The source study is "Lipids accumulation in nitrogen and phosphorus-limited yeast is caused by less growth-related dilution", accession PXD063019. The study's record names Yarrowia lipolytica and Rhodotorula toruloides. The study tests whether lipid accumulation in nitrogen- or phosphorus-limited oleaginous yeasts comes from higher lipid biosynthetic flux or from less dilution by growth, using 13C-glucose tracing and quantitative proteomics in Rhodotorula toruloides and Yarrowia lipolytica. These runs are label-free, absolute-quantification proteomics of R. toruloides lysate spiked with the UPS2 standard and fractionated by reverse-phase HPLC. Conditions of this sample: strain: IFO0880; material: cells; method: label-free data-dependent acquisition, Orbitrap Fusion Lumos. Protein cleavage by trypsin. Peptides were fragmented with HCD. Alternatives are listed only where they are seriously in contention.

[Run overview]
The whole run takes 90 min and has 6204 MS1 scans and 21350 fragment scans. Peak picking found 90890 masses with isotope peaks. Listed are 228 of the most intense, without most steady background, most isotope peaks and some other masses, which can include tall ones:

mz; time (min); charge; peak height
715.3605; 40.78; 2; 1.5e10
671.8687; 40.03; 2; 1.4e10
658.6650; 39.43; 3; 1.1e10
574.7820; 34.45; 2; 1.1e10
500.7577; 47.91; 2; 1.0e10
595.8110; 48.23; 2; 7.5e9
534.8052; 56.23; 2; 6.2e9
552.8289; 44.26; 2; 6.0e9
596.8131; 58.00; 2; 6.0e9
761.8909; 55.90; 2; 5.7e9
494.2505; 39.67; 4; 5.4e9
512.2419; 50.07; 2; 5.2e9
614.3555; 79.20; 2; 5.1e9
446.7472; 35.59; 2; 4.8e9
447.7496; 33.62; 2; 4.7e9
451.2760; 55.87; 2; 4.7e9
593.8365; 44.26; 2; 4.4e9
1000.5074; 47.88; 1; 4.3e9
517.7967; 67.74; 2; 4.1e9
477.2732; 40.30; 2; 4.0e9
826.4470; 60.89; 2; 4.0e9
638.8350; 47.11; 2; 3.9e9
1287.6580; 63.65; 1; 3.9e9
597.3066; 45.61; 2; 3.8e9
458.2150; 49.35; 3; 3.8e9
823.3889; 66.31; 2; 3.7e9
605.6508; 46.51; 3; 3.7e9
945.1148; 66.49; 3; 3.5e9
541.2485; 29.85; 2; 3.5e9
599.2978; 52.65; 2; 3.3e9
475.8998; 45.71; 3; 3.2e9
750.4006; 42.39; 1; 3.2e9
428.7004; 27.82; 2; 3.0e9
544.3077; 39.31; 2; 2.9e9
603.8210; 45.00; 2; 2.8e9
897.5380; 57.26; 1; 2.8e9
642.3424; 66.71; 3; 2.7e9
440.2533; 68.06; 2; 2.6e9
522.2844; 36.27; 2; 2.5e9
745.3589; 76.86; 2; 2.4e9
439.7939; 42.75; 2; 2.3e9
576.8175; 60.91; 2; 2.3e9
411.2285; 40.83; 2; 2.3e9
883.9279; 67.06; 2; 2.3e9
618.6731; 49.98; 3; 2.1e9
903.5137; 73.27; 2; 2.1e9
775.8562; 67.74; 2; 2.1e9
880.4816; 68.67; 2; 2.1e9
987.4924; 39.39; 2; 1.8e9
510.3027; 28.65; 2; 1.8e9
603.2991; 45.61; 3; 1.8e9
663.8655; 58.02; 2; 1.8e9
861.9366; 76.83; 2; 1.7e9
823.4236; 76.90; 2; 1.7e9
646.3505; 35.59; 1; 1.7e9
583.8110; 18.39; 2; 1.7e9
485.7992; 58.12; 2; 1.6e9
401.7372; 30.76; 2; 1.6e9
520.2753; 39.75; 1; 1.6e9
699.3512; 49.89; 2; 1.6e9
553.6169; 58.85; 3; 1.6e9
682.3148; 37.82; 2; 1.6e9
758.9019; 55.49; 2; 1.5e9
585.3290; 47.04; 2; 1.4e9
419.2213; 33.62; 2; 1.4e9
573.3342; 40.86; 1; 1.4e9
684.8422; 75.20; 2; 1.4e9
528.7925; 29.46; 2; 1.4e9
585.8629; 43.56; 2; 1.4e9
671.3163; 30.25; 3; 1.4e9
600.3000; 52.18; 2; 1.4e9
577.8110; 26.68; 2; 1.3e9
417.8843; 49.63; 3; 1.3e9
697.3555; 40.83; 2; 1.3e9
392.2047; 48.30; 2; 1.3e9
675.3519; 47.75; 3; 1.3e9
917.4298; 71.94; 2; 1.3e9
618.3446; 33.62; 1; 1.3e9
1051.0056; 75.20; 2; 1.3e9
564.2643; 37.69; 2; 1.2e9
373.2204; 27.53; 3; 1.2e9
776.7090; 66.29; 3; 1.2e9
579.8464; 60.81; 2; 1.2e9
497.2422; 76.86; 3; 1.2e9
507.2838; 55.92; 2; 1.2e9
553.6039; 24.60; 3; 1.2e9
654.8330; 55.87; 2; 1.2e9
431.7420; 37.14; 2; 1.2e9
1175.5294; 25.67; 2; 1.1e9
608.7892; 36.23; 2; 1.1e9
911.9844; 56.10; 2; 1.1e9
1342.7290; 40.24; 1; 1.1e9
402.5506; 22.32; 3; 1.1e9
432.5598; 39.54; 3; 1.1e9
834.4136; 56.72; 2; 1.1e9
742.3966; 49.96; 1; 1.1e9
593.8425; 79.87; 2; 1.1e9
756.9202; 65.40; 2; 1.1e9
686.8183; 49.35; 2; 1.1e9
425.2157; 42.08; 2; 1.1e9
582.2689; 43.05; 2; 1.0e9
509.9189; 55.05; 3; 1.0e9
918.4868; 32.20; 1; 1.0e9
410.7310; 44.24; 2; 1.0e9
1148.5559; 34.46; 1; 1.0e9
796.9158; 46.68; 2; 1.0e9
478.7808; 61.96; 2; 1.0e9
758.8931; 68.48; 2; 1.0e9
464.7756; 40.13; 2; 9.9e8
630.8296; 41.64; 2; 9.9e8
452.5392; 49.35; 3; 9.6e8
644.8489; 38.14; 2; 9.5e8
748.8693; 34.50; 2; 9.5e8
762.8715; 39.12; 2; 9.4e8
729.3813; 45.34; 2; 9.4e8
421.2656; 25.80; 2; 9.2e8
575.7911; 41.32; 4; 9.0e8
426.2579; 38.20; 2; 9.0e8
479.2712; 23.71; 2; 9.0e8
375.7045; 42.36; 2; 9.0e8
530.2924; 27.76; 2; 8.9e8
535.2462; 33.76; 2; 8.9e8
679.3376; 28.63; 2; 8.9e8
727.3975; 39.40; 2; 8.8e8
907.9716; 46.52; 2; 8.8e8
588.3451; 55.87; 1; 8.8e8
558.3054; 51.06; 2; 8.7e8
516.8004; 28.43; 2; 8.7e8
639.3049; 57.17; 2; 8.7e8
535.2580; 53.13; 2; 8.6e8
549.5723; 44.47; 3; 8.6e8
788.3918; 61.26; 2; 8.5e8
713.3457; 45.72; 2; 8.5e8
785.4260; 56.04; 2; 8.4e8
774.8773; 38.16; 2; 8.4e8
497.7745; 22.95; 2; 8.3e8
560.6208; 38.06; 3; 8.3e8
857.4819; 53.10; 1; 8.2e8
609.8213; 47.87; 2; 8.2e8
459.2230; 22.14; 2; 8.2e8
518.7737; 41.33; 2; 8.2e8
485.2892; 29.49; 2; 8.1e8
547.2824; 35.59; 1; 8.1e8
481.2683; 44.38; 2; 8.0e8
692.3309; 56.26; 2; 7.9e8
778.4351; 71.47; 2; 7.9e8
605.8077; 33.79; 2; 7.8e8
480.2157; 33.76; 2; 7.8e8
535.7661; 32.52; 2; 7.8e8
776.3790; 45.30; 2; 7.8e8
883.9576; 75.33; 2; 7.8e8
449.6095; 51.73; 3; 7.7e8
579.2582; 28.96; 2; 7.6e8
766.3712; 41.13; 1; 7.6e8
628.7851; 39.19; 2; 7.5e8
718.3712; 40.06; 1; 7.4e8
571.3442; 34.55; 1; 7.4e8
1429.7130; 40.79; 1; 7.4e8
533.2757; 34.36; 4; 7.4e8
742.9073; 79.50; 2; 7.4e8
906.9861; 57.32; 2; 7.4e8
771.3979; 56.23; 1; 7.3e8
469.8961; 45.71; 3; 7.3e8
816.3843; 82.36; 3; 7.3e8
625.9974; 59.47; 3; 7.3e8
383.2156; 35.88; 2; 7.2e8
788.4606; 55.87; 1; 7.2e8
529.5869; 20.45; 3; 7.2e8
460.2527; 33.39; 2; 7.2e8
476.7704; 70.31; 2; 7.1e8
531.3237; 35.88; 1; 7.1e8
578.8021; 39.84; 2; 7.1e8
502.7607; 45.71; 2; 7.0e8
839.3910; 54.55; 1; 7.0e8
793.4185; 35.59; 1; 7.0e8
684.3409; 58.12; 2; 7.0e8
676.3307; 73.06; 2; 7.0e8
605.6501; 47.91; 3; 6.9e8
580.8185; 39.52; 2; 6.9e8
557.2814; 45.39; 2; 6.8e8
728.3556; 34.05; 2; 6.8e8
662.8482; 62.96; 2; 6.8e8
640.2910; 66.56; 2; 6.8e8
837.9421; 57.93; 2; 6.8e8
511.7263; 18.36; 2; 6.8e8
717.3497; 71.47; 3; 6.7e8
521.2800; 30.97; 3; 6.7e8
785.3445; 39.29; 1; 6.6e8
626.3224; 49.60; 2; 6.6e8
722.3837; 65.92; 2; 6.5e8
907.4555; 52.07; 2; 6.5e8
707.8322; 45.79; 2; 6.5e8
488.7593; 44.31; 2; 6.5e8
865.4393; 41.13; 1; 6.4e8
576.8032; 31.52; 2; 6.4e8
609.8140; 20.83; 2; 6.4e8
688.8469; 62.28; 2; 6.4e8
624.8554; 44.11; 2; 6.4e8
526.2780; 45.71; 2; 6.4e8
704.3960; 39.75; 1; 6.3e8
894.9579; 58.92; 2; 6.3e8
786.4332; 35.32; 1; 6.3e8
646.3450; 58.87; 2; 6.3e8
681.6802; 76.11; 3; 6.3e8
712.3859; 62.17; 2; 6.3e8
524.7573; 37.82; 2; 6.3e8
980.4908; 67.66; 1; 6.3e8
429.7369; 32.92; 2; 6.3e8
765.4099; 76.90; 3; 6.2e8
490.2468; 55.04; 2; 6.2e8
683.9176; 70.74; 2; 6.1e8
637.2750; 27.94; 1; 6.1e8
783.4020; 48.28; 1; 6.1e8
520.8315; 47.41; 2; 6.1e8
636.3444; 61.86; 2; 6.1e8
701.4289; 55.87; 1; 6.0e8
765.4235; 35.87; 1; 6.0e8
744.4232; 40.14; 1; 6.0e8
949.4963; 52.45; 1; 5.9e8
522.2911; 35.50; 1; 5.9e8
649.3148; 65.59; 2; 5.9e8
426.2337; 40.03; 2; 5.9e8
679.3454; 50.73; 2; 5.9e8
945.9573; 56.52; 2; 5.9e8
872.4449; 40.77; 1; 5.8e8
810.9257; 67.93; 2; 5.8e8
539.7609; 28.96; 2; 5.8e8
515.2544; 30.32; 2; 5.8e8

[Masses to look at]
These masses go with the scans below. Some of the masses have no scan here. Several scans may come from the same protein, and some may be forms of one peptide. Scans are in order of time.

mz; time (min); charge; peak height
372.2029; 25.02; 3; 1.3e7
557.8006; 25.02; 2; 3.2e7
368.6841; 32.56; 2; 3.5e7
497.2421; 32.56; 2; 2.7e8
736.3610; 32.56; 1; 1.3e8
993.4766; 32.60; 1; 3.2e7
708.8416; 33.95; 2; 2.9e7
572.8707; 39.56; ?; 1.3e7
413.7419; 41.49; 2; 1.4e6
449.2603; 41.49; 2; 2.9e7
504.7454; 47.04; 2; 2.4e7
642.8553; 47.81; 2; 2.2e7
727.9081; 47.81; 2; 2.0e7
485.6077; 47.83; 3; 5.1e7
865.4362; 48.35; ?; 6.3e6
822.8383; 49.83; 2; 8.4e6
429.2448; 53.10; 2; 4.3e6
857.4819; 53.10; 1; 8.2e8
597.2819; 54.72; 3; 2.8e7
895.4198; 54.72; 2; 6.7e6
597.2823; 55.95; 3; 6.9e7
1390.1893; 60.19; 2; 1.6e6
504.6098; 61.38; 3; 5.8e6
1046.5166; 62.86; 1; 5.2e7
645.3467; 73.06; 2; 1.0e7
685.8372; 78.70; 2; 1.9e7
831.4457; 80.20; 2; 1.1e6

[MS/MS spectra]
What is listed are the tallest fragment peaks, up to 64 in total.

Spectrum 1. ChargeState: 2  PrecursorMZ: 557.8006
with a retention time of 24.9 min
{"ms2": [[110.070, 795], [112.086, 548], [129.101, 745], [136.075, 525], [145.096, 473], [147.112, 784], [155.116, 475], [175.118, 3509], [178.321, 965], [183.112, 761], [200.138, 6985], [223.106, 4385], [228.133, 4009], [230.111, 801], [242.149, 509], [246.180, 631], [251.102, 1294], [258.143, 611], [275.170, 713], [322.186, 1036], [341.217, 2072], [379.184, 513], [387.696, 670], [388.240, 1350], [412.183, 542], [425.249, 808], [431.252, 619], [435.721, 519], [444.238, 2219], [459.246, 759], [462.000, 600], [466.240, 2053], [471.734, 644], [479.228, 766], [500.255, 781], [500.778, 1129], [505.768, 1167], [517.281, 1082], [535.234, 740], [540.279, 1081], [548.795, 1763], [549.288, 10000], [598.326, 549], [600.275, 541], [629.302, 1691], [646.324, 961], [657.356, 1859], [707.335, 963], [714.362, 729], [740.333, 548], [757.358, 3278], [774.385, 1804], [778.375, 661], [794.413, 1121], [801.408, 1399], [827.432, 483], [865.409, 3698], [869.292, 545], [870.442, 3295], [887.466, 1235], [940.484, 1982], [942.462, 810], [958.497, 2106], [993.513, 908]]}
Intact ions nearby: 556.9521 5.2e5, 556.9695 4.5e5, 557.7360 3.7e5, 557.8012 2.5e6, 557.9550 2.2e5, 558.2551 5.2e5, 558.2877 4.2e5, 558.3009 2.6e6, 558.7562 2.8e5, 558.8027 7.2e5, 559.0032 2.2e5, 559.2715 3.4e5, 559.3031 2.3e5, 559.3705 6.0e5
Interpreted peaks: imm. R-NH3 112.086; y1 175.118; a2 200.138; b2 228.133; int LQ 242.149; b3 341.217; y6-NH3^2 379.184; y6^2 387.696; y3 388.240; y7-NH3^2 435.721; y7^2 444.238; y4-NH3 500.255; y8^2 500.778; y4 517.281; parent-H2O^2 548.795; parent-NH3^2 549.288; b5 598.326; y5-NH3 629.302; y5 646.324; y6-NH3 757.358; y6 774.385; y7-NH3 870.442; y7 887.466; b8 940.484
Match: NLLQEEGRR, 0.99

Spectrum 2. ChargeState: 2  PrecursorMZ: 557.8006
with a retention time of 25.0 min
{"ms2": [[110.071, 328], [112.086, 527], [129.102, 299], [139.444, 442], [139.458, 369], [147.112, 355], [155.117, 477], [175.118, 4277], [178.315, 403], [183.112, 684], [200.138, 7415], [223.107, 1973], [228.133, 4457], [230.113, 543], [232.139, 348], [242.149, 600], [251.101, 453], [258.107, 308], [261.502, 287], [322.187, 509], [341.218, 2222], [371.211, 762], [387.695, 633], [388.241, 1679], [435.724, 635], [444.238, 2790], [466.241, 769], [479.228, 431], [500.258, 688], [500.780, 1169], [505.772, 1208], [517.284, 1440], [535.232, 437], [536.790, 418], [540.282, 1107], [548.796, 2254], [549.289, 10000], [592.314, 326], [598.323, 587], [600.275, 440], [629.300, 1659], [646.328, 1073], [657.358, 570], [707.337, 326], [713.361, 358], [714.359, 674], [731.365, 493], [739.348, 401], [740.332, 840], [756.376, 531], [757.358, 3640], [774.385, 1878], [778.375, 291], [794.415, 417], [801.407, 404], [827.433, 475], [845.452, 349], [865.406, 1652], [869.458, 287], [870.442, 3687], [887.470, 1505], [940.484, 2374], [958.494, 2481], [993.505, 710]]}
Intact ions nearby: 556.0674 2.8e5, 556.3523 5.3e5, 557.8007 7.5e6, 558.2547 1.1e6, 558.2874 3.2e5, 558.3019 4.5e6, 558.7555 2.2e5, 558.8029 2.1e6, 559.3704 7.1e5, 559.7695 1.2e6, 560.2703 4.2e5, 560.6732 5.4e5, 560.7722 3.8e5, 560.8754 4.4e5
The same precursor as scan 1 and at about the same time. Recurring here: that scan's y3, y4, y5, y6, y6^2, y7, y7^2 and y8^2.
Interpreted peaks: imm. R-NH3 112.086; y1 175.118; a2 200.138; b2 228.133; int QE-CO 230.113; int LQ 242.149; int QE 258.107; b3 341.218; y3-NH3 371.211; y6^2 387.695; y3 388.241; y7-NH3^2 435.724; y7^2 444.238; y4-NH3 500.258; y8^2 500.780; y4 517.284; parent-H2O^2 548.796; parent-NH3^2 549.289; b5 598.323; y5-NH3 629.300; y5 646.328; y6-H2O 756.376; y6-NH3 757.358; y6 774.385; y7-H2O 869.458; y7-NH3 870.442; y7 887.470; b8 940.484
Match: NLLQEEGRR, 0.99

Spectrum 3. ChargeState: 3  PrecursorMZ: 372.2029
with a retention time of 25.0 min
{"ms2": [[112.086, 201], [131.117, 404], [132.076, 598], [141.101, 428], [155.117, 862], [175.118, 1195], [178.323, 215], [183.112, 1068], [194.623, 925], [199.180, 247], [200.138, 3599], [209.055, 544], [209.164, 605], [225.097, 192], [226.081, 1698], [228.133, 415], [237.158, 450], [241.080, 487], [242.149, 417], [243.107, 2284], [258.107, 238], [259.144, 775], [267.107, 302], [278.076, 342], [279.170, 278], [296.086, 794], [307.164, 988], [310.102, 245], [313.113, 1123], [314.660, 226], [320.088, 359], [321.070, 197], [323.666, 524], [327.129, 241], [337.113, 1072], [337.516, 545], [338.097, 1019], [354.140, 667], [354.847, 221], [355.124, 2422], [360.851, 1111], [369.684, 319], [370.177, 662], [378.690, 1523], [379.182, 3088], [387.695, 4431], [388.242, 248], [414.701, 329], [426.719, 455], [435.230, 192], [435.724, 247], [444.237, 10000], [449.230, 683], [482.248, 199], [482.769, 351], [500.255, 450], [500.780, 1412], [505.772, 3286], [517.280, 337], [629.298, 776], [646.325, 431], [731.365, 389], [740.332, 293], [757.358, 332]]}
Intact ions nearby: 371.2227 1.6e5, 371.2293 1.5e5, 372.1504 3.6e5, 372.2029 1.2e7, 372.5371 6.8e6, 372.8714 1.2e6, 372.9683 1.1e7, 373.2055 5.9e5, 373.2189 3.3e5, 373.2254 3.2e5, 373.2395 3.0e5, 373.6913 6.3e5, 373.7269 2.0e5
The same neutral mass as scan 1, at another charge and at about the same time. Recurring here: scan 1's b2, y1, y3, y4, y5, y6^2, y7^2 and y8^2.
Interpreted peaks: imm. R-NH3 112.086; y1 175.118; y3^2 194.623; a2 200.138; b2 228.133; int LQ 242.149; int QE 258.107; y4^2 259.144; y5-H2O^2 314.660; y5^2 323.666; y6-H2O^2 378.690; y6-NH3^2 379.182; y6^2 387.695; y3 388.242; y7-H2O^2 435.230; y7-NH3^2 435.724; y7^2 444.237; y4-NH3 500.255; y8^2 500.780; y4 517.280; y5-NH3 629.298; y5 646.325; y6-NH3 757.358
Match: NLLQEEGRR, 0.99

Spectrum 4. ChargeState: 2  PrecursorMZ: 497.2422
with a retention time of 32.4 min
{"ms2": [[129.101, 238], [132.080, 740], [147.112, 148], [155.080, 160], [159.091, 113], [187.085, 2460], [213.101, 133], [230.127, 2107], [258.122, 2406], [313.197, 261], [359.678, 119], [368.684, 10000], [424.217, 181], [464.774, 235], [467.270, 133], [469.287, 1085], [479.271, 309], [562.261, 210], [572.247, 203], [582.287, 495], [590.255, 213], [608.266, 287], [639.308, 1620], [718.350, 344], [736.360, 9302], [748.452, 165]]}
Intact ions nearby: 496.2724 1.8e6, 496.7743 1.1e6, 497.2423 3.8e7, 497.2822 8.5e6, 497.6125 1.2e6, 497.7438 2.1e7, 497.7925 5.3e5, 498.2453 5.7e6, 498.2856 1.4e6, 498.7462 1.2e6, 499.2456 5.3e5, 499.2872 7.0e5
Interpreted peaks: y1-H2O 129.101; y1 147.112; int PG 155.080; imm. W 159.091; a2 230.127; b2 258.122; y8-H2O^2 359.678; y8^2 368.684; y4 424.217; y6 582.287; y7 639.308; y8-H2O 718.350; y8 736.360
Match: AWPGGTGGYK, 0.99

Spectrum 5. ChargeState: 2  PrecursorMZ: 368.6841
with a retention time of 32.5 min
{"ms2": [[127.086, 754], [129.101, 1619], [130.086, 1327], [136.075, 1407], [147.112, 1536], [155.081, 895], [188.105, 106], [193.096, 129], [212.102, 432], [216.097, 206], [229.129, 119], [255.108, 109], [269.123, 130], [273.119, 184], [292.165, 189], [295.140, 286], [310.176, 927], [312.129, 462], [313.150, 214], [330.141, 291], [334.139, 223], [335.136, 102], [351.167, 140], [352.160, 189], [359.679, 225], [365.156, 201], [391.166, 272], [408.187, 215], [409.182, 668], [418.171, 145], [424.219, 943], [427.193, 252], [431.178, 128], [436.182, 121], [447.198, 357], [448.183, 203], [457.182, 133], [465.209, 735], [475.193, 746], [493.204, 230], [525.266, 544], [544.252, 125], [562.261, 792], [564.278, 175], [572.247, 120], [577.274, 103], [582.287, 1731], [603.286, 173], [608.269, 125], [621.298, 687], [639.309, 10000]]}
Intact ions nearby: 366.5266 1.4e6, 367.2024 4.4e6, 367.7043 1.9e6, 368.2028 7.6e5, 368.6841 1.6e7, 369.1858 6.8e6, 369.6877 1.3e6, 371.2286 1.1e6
Compared with scan 4, this peptide measures about 257.12 Da lighter. The two peak together, so the shorter may have broken off the longer in the ion source. Shared peaks include scan 4's y1, y4, y6 and y7.
Interpreted peaks: a2 127.086; y1-H2O 129.101; y1-NH3 130.086; imm. Y 136.075; y1 147.112; b2 155.081; b3 212.102; int GGT 216.097; int GGTG 273.119; y2-H2O 292.165; b4-H2O 295.140; y2 310.176; b4 313.150; b5-H2O 352.160; parent-H2O^2 359.679; b6-H2O 409.182; y4 424.219; b6 427.193; y5 525.266; y6-H2O 564.278; b7-H2O 572.247; y6 582.287; y7-H2O 621.298; y7 639.309
Match: PGGTGGYK, 0.99

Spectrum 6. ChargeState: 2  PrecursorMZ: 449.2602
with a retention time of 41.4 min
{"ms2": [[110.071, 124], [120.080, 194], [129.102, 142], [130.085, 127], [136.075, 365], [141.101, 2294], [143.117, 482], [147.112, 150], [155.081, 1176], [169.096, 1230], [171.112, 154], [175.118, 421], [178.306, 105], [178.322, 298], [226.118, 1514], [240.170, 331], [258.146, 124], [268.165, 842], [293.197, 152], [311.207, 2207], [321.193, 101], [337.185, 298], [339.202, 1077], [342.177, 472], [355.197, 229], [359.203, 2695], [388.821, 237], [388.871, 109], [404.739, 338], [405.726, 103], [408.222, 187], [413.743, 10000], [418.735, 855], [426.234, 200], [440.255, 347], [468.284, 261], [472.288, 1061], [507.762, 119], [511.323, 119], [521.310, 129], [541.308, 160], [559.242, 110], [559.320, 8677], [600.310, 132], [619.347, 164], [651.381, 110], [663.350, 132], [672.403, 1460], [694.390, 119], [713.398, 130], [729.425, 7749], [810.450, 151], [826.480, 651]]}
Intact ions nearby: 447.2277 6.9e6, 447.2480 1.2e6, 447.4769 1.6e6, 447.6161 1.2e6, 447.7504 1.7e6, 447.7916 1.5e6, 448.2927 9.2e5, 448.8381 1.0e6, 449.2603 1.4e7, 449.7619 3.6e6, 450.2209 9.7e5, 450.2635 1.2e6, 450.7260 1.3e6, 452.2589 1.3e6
Interpreted peaks: a2 141.101; int GI-CO 143.117; int PG 155.081; b2 169.096; int GI 171.112; y1 175.118; b3 226.118; int GIS 258.146; int PGI 268.165; a4 311.207; b4-H2O 321.193; b4 339.202; y3-NH3 342.177; int PGIS 355.197; y3 359.203; y8-H2O^2 404.739; b5-H2O 408.222; y8^2 413.743; b5 426.234; parent-H2O^2 440.255; int PGISI 468.284; y4 472.288; b6-H2O 521.310; y5-H2O 541.308; y5 559.320; y6 672.403; y7 729.425; y8 826.480
Match: APGISIPSR, 0.99

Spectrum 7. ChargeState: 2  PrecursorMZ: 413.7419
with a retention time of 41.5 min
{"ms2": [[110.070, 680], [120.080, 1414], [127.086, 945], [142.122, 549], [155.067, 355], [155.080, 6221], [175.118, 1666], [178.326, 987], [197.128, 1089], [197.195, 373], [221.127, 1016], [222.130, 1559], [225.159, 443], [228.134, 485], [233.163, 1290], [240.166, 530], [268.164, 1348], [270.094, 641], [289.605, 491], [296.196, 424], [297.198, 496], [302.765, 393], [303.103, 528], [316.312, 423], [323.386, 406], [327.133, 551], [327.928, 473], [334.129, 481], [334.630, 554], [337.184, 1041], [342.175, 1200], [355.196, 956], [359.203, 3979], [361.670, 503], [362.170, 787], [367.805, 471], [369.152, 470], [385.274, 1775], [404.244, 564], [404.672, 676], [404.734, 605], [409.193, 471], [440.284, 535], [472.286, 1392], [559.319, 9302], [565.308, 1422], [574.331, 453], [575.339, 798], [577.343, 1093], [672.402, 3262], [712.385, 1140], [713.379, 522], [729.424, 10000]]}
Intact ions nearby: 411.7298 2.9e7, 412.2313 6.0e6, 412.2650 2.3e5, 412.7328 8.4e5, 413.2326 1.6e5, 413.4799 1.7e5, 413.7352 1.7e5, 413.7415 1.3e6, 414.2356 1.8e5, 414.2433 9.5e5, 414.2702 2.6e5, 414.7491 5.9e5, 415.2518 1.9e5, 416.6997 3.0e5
Interpreted peaks: a2 127.086; b2 155.080; y1 175.118; y4-NH3^2 228.134; b3 268.164; b4-H2O 337.184; y3-NH3 342.175; b4 355.196; y3 359.203; parent-H2O^2 404.734; y4 472.286; y5 559.319; y6 672.402; y7 729.424
Match: PGISIPSR, 0.50; else PGISLPSR, 0.50
Leucine and isoleucine cannot be told apart here.

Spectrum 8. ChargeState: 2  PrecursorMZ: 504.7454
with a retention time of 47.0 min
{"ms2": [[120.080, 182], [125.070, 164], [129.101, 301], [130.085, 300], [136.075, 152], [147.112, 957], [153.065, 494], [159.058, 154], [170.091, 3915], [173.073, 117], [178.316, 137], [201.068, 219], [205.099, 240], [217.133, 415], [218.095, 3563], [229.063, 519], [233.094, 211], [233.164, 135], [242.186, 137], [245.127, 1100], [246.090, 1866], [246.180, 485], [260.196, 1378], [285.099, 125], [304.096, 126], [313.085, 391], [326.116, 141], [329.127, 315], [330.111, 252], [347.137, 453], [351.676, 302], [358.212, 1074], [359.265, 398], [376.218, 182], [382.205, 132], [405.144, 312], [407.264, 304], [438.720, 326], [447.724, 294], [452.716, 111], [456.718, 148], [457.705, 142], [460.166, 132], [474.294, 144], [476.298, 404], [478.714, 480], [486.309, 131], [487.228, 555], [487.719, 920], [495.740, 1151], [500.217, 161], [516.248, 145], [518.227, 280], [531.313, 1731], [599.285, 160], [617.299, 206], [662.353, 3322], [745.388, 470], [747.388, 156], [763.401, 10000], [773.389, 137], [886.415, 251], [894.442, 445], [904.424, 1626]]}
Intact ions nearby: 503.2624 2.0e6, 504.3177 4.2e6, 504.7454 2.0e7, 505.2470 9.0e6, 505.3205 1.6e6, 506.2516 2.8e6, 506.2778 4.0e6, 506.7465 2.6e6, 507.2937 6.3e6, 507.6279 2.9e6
Interpreted peaks: y1-H2O 129.101; y1-NH3 130.085; y1 147.112; int MT-CO 205.099; a2 218.095; b2-NH3 229.063; int MT 233.094; b2 246.090; y2 246.180; int MGD 304.096; b3-H2O 329.127; b3-NH3 330.111; b3 347.137; y3 359.265; y7^2 382.205; int TMGD 405.144; y8-H2O^2 438.720; y8^2 447.724; b4-H2O 460.166; y4 474.294; parent-H2O^2 495.740; y5 531.313; y6 662.353; y7-H2O 745.388; y7 763.401; y8 894.442
Match: NMTMGDIVK, 0.99

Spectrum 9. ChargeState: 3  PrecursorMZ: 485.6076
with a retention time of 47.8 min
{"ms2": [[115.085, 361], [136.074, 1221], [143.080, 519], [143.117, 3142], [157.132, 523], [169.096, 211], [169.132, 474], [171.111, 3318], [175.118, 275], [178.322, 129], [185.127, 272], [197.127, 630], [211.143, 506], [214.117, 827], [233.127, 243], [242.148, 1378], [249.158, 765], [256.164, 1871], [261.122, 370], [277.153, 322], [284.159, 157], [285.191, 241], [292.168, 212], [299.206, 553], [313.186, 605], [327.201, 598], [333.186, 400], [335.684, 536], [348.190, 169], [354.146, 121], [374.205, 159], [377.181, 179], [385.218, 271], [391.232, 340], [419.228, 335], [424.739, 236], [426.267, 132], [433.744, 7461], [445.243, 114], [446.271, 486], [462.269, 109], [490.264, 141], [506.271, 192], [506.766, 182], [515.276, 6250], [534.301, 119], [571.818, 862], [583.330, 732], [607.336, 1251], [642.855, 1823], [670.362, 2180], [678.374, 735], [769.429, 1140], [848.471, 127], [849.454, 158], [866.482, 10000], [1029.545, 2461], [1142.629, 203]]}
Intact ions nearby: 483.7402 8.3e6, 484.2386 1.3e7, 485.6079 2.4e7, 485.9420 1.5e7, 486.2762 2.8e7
Interpreted peaks: int AA-CO 115.085; imm. Y 136.074; int AA 143.080; a2 143.117; int AI-CO 157.132; int PV-CO 169.132; b2 171.111; y1 175.118; int AI 185.127; int PV 197.127; int AAA 214.117; int YP-CO 233.127; b3 242.148; int IY-CO 249.158; int AAI 256.164; int YP 261.122; int IY 277.153; int PVS 284.159; a4 285.191; y5^2 292.168; b4 313.186; int AAAI 327.201; y3 333.186; y6^2 335.684; int AIY 348.190; int IYP 374.205; y7^2 385.218; int AAIY 419.228; y8-H2O^2 424.739; b5 426.267; y8^2 433.744; int AIYP 445.243; y4 446.271; y9-H2O^2 506.271; y9-NH3^2 506.766; y9^2 515.276; int PVSHL 534.301; y10^2 571.818; y5 583.330; y11^2 607.336; y12^2 642.855; y6 670.362; y13^2 678.374; y7 769.429; y8-H2O 848.471; y8-NH3 849.454; y8 866.482; y9 1029.545; y10 1142.629
Match: VAAAIYPVSHLSAR, 0.99

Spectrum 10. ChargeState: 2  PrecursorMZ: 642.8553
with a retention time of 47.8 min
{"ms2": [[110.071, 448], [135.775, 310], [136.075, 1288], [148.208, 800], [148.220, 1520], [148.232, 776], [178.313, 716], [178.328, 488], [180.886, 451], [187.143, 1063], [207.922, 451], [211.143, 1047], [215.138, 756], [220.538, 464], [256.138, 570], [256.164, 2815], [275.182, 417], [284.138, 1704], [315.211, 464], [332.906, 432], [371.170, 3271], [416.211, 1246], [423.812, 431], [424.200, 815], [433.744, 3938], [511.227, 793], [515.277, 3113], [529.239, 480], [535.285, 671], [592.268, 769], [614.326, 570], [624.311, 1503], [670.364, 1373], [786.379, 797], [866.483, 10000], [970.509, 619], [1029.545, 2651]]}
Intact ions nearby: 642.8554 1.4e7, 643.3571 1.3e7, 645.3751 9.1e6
Relative to scan 9, this peptide measures about 170.10 Da lighter. The two peak together, so the shorter may have broken off the longer in the ion source. Recurring here: scan 9's y6, y8, y8^2, y9 and y9^2. Moved by the same mass: that scan's b5 to 256.164 (b3 here).
Interpreted peaks: imm. H 110.071; imm. Y 136.075; b3 256.164; y8^2 433.744; y9^2 515.277; y6 670.364; y8 866.483; y9 1029.545
Match: AAIYPVSHLSAR, 0.75

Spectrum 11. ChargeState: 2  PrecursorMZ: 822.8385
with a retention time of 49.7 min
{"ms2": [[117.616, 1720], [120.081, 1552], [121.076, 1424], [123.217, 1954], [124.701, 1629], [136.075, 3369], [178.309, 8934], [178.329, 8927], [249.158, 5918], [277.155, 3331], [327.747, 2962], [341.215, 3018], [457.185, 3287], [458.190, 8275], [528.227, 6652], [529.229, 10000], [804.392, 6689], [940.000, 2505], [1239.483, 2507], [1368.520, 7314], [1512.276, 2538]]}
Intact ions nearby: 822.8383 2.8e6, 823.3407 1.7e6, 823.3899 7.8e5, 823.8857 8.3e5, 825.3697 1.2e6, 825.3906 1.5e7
Interpreted peaks: imm. F 120.081; imm. Y 136.075; a2 249.158; b2 277.155; y9 1239.483; y10 1368.520
Match: IYEDDQFEETC(+125.05)K, 0.60

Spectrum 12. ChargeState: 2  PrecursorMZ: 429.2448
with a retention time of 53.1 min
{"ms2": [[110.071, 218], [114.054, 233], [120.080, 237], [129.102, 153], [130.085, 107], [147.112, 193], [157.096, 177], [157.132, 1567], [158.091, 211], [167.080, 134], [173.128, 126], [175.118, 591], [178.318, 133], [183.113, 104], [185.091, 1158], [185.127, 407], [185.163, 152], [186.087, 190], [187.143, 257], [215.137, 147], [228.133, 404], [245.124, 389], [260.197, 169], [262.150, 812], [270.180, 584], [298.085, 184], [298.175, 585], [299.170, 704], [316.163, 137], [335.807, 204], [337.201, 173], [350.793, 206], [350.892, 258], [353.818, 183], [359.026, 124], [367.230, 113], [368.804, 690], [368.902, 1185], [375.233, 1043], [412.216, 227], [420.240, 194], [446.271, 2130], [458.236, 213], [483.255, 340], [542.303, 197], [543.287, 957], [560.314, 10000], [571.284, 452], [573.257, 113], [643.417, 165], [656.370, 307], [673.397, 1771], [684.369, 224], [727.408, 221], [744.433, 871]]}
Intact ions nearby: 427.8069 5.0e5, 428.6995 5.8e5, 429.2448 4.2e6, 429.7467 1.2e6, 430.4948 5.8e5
Interpreted peaks: b1 114.054; a2 157.096; int AI-CO 157.132; y1-NH3 158.091; b2-H2O 167.080; y1 175.118; b2 185.091; int AI 185.127; int NA 186.087; int IN 228.133; y2-NH3 245.124; y2 262.150; a3 270.180; b3 298.175; int AIN 299.170; y6^2 337.201; y3 375.233; b4 412.216; parent-H2O^2 420.240; y4 446.271; b5 483.255; y5-H2O 542.303; y5-NH3 543.287; y5 560.314; y6-NH3 656.370; y6 673.397; y7-NH3 727.408; y7 744.433
Match: (+42.01)-AAINALSR, 0.99

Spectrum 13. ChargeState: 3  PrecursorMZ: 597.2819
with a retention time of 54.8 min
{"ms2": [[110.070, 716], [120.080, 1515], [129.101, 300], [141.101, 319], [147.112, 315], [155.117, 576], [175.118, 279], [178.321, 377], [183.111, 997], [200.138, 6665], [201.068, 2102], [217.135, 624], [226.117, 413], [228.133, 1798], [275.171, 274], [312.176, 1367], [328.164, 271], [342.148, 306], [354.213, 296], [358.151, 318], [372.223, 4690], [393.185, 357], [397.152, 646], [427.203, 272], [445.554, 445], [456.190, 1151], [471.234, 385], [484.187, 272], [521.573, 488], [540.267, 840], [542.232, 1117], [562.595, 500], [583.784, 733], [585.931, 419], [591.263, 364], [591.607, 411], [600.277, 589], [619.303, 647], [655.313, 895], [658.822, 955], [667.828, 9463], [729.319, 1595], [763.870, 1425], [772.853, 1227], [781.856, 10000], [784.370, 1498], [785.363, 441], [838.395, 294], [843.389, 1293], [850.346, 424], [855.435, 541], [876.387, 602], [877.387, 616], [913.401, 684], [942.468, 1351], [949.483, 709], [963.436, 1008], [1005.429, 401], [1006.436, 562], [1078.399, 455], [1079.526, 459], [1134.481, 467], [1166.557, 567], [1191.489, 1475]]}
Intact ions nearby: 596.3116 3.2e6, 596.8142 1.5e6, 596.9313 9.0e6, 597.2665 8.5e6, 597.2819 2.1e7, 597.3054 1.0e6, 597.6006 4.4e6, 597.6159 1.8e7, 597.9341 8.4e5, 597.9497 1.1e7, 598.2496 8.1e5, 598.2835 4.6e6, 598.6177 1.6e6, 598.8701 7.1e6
Interpreted peaks: imm. H 110.070; y1-H2O 129.101; y1 147.112; a2 200.138; int PGA 226.117; b2 228.133; y3 275.171; int LC(+125.05) 342.148; y4-H2O 354.213; y4 372.223; int PASH 393.185; int C(+125.05)PA 397.152; y13^3 445.554; b3 456.190; int C(+125.05)PAS 484.187; y14^3 521.573; y10^2 540.267; y11^2 583.784; parent-NH3^3 591.607; y12^2 619.303; y13-H2O^2 658.822; y13^2 667.828; y14-H2O^2 772.853; y14^2 781.856; y15^2 838.395; y8 855.435; y9 942.468; b9 1006.436; y10 1079.526; y11 1166.557
Match: NLC(+125.05)PASHSAC(+125.05)AIPGAK, 0.99
Another precursor seems to contribute: HGYIEEFEEIDDHR, 3+, precursor 596.93. Ions: y1 175.118; y2 312.176; b3 358.151; y3 427.203; b4 471.234; y4 542.232; b5 600.277; y5 655.313; b6 729.319; b7 876.387; y7 913.401; b8 1005.429

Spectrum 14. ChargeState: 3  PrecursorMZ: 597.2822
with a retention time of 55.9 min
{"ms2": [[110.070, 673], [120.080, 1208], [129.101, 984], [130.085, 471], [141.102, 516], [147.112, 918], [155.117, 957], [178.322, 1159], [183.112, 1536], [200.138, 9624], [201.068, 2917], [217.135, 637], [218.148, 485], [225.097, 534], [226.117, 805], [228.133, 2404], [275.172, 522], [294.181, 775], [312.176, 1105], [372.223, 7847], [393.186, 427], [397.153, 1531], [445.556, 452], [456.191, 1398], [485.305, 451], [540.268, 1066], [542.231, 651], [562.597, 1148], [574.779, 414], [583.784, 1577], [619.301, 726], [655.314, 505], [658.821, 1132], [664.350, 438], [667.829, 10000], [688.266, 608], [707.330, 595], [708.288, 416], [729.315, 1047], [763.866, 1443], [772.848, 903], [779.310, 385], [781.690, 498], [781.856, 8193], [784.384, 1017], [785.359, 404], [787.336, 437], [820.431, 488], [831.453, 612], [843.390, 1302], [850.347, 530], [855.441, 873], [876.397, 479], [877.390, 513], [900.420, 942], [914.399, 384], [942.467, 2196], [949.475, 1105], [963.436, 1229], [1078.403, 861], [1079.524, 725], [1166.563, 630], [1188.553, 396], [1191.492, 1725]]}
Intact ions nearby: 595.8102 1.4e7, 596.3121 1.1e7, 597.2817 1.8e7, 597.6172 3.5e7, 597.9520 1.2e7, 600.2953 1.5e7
The same precursor as scan 13. Shared peaks include that scan's y10, y10^2, y11, y11^2, y12^2, y13^2, y13^3 and y14^2.
Interpreted peaks: imm. H 110.070; y1-H2O 129.101; y1-NH3 130.085; y1 147.112; a2 200.138; y2 218.148; int SH 225.097; int PGA 226.117; b2 228.133; y3 275.172; y4 372.223; int PASH 393.186; int C(+125.05)PA 397.153; y13^3 445.556; b3 456.191; y5 485.305; y10^2 540.268; y11-H2O^2 574.779; y11^2 583.784; y12^2 619.301; y13-H2O^2 658.821; y13^2 667.829; y14-H2O^2 772.848; y14^2 781.856; y8 855.441; y9 942.467; y10 1079.524; y11 1166.563
Match: NLC(+125.05)PASHSAC(+125.05)AIPGAK, 0.99

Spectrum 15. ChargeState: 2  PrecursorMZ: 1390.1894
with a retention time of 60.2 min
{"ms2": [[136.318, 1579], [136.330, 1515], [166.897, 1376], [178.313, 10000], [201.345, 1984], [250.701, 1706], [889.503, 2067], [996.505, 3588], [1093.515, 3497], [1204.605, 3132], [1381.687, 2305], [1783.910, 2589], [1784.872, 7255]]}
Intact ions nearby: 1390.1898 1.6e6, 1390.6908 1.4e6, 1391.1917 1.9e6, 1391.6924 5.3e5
Interpreted peaks: b11 996.505; y11 1093.515; parent-NH3^2 1381.687; b20 1783.910
Match: SPSTPVTPASAPPPVGTAAPGSVDGFTGEK, 0.60

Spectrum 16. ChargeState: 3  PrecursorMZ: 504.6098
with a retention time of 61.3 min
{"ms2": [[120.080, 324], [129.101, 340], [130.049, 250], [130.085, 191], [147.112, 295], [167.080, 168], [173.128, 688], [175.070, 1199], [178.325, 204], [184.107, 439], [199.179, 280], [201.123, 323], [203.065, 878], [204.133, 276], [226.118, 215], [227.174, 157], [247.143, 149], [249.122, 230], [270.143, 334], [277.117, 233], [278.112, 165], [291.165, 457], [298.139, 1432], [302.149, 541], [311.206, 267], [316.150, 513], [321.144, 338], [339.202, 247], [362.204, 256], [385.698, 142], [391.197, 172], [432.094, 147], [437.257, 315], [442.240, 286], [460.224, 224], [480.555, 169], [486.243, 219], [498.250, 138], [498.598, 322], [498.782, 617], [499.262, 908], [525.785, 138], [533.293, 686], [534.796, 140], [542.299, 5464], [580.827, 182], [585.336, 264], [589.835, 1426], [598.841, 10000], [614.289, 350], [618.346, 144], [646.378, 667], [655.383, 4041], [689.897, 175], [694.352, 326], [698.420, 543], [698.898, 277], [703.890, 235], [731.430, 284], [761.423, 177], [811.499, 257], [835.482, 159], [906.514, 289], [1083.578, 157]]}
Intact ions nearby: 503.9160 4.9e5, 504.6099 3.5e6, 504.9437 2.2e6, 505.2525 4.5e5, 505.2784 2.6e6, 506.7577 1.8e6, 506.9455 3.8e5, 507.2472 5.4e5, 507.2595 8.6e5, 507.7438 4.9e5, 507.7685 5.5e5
Interpreted peaks: y1-H2O 129.101; y1-NH3 130.085; y1 147.112; int SI-CO 173.128; a2 175.070; int IL-CO 199.179; int SI 201.123; b2 203.065; y2 204.133; int IL 227.174; y3 291.165; b3-H2O 298.139; b3 316.150; y4 362.204; y7^2 385.698; y12^3 437.257; y8^2 442.240; b5-H2O 498.250; y9^2 498.782; y5 499.262; y10-H2O^2 533.293; y10^2 542.299; y11-H2O^2 589.835; y11^2 598.841; y6 614.289; y12-H2O^2 646.378; y12^2 655.383; y13-H2O^2 689.897; y13^2 698.898
Match: DSILSLLRDHASGK, 0.99

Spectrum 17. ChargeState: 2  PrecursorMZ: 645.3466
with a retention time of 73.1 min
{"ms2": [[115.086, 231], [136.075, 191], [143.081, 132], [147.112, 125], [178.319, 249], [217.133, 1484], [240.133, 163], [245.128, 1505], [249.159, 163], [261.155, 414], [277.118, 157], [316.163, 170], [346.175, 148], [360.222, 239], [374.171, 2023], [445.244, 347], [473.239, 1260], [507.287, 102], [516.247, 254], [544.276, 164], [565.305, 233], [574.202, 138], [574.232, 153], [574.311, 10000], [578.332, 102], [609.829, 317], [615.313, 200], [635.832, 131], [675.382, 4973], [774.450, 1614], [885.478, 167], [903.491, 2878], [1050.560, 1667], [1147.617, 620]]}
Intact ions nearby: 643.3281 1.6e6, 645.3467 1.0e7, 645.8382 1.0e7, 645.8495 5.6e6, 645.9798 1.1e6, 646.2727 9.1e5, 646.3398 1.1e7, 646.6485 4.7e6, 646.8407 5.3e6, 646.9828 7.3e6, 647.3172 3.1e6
Interpreted peaks: a2 115.086; b2 143.081; y1 147.112; int PF-CO 217.133; b3 240.133; int PF 245.128; y3 261.155; int FE 277.118; int APF 316.163; y4 360.222; int PFE 374.171; int PFEV 473.239; y5 507.287; b5 516.247; y11-H2O^2 565.305; y11^2 574.311; y6 578.332; y12^2 609.829; b6 615.313; y7 675.382; y8 774.450; y9-H2O 885.478; y9 903.491; y10 1050.560; y11 1147.617
Match: AAPFEVPAFVGGK, 0.99

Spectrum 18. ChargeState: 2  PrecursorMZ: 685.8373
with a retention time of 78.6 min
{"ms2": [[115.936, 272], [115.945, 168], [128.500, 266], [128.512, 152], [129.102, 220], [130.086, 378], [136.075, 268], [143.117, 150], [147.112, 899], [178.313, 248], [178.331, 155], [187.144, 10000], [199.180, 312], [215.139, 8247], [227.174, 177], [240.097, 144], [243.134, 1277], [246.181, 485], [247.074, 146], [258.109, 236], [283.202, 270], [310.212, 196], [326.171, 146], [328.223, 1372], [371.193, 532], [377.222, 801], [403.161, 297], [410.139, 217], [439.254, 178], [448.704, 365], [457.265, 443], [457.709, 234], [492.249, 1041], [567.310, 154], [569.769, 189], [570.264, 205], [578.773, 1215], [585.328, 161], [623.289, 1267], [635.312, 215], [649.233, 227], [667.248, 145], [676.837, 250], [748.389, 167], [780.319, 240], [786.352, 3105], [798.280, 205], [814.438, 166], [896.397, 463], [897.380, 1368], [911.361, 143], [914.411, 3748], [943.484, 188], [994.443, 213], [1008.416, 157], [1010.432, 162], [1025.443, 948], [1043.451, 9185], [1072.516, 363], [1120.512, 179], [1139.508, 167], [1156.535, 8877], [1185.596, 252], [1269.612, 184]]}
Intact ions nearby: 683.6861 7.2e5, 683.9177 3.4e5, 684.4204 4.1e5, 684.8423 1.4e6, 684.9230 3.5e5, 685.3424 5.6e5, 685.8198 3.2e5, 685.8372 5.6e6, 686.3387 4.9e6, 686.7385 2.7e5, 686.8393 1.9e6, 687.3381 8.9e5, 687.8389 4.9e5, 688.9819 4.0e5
Interpreted peaks: y1-H2O 129.102; y1-NH3 130.086; imm. Y 136.075; y1 147.112; a2 187.144; int LI-CO 199.180; b2 215.139; int LI 227.174; int EQ-H2O 240.097; int IE 243.134; y2 246.181; int MD 247.074; int EQ 258.109; b3-H2O 310.212; b3 328.223; int IEQ 371.193; y3 377.222; int YMD 410.139; b4-H2O 439.254; y7-H2O^2 448.704; b4 457.265; y7^2 457.709; y4 492.249; b5-H2O 567.310; y9-H2O^2 569.769; y9-NH3^2 570.264; y9^2 578.773; b5 585.328; y5 623.289; y10^2 635.312; parent-H2O^2 676.837; b6 748.389; y6 786.352; y7-H2O 896.397; y7-NH3 897.380; y7 914.411; y8-H2O 1025.443; y8 1043.451; y9-NH3 1139.508; y9 1156.535; y10 1269.612
Match: TLIEQYMDMVK, 0.99

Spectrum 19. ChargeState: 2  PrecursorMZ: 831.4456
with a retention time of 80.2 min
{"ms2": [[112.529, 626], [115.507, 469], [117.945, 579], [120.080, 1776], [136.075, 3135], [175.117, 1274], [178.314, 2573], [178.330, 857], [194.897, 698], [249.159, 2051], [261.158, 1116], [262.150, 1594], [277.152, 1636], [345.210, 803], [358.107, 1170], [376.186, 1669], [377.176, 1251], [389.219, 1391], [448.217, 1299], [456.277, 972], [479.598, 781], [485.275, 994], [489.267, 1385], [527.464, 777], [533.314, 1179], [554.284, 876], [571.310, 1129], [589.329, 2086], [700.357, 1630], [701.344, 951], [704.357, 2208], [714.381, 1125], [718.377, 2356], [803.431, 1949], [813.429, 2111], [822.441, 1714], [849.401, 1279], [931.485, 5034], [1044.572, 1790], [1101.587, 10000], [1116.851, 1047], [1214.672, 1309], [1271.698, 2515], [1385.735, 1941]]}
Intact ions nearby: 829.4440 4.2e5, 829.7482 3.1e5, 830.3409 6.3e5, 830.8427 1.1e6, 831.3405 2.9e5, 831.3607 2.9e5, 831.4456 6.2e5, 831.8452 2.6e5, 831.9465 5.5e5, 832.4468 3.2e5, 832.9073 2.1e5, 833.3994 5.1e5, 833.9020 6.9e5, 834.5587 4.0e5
Interpreted peaks: imm. Y 136.075; y1 175.117; a2 249.159; y2 262.150; b2 277.152; y3 377.176; b4 448.217; y5-H2O 571.310; y5 589.329; y6 704.357; b7-NH3 714.381; y7 803.431; parent-H2O^2 822.441; y8 931.485; y9 1044.572; y10 1101.587; y11 1214.672; y12 1271.698; y13 1385.735
Match: YLNGLGIQVDVLDSR, 0.99

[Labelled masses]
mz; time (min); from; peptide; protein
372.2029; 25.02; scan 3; NLLQEEGRR; NADH dehydrogenase [ubiquinone] 1 alpha subcomplex assembly factor 3 (A0A2T0AA64)
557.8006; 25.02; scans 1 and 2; NLLQEEGRR; NADH dehydrogenase [ubiquinone] 1 alpha subcomplex assembly factor 3 (A0A2T0AA64)
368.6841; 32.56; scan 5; PGGTGGYK; branched-chain-amino-acid transaminase (A0A2T0A8C0)
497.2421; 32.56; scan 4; AWPGGTGGYK; branched-chain-amino-acid transaminase (A0A2T0A8C0)
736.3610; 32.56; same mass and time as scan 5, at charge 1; PGGTGGYK; branched-chain-amino-acid transaminase (A0A2T0A8C0)
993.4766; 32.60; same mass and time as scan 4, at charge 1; AWPGGTGGYK; branched-chain-amino-acid transaminase (A0A2T0A8C0)
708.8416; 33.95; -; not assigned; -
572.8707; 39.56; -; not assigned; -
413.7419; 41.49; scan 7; PGISIPSR (I or L uncertain); Leucine rich repeat domain containing protein (A0A2T0AAD2)
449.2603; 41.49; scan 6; APGISIPSR; a variant or close relative of Leucine rich repeat domain containing protein (A0A2T0AAD2)
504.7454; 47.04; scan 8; NMTMGDIVK; branched-chain-amino-acid transaminase (A0A2T0A8C0)
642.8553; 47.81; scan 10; AAIYPVSHLSAR (uncertain); NADH dehydrogenase [ubiquinone] 1 alpha subcomplex assembly factor 3 (A0A2T0AA64), if the peptide is right
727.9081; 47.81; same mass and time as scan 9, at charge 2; VAAAIYPVSHLSAR; NADH dehydrogenase [ubiquinone] 1 alpha subcomplex assembly factor 3 (A0A2T0AA64)
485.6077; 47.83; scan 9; VAAAIYPVSHLSAR; NADH dehydrogenase [ubiquinone] 1 alpha subcomplex assembly factor 3 (A0A2T0AA64)
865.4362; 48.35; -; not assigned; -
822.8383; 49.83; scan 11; IYEDDQFEETC(+125.05)K (uncertain); Multifunctional fusion protein (A0A0K3C438), if the peptide is right
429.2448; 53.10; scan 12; (+42.01)-AAINALSR; Prohibitin (A0A511KKS8)
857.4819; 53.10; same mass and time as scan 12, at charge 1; (+42.01)-AAINALSR; Prohibitin (A0A511KKS8)
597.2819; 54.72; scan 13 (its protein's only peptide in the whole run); NLC(+125.05)PASHSAC(+125.05)AIPGAK; RHTO0S03e02014g1_1 (A0A061AKD7) (rests on one peptide)
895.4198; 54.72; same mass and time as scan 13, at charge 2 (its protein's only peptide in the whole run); NLC(+125.05)PASHSAC(+125.05)AIPGAK; RHTO0S03e02014g1_1 (A0A061AKD7) (rests on one peptide)
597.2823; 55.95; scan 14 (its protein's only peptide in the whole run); NLC(+125.05)PASHSAC(+125.05)AIPGAK; RHTO0S03e02014g1_1 (A0A061AKD7) (rests on one peptide)
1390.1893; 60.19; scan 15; SPSTPVTPASAPPPVGTAAPGSVDGFTGEK (uncertain); branched-chain-amino-acid transaminase (A0A2T0A8C0), if the peptide is right
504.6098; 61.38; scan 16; DSILSLLRDHASGK; branched-chain-amino-acid transaminase (A0A2T0A8C0)
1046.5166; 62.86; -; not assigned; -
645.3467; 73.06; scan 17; AAPFEVPAFVGGK; Multifunctional fusion protein (A0A0K3C438)
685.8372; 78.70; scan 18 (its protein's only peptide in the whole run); TLIEQYMDMVK; Phosphoglucomutase 1 (A0A2T0ACE9) (rests on one peptide)
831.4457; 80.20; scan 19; YLNGLGIQVDVLDSR; NADH dehydrogenase [ubiquinone] 1 alpha subcomplex assembly factor 3 (A0A2T0AA64)

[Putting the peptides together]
- Scans 1, 2, 3, 9 and 19: 3 peptides of NADH dehydrogenase [ubiquinone] 1 alpha subcomplex assembly factor 3 (AAT19DRAFT_13925, A0A2T0AA64). These scans cover residues 170-184 and 191-213 of its 218 residues. Scan 10 may belong here too.
- Scans 4, 5, 8 and 16: 4 peptides of branched-chain-amino-acid transaminase (AAT19DRAFT_14610, A0A2T0A8C0). These scans cover residues 258-267, 340-353 and 369-377 of its 447 residues. Scan 15 may belong here too.
- Scans 6 and 7: 2 peptides of Leucine rich repeat domain containing protein (AAT19DRAFT_13977, A0A2T0AAD2) or of its close relatives.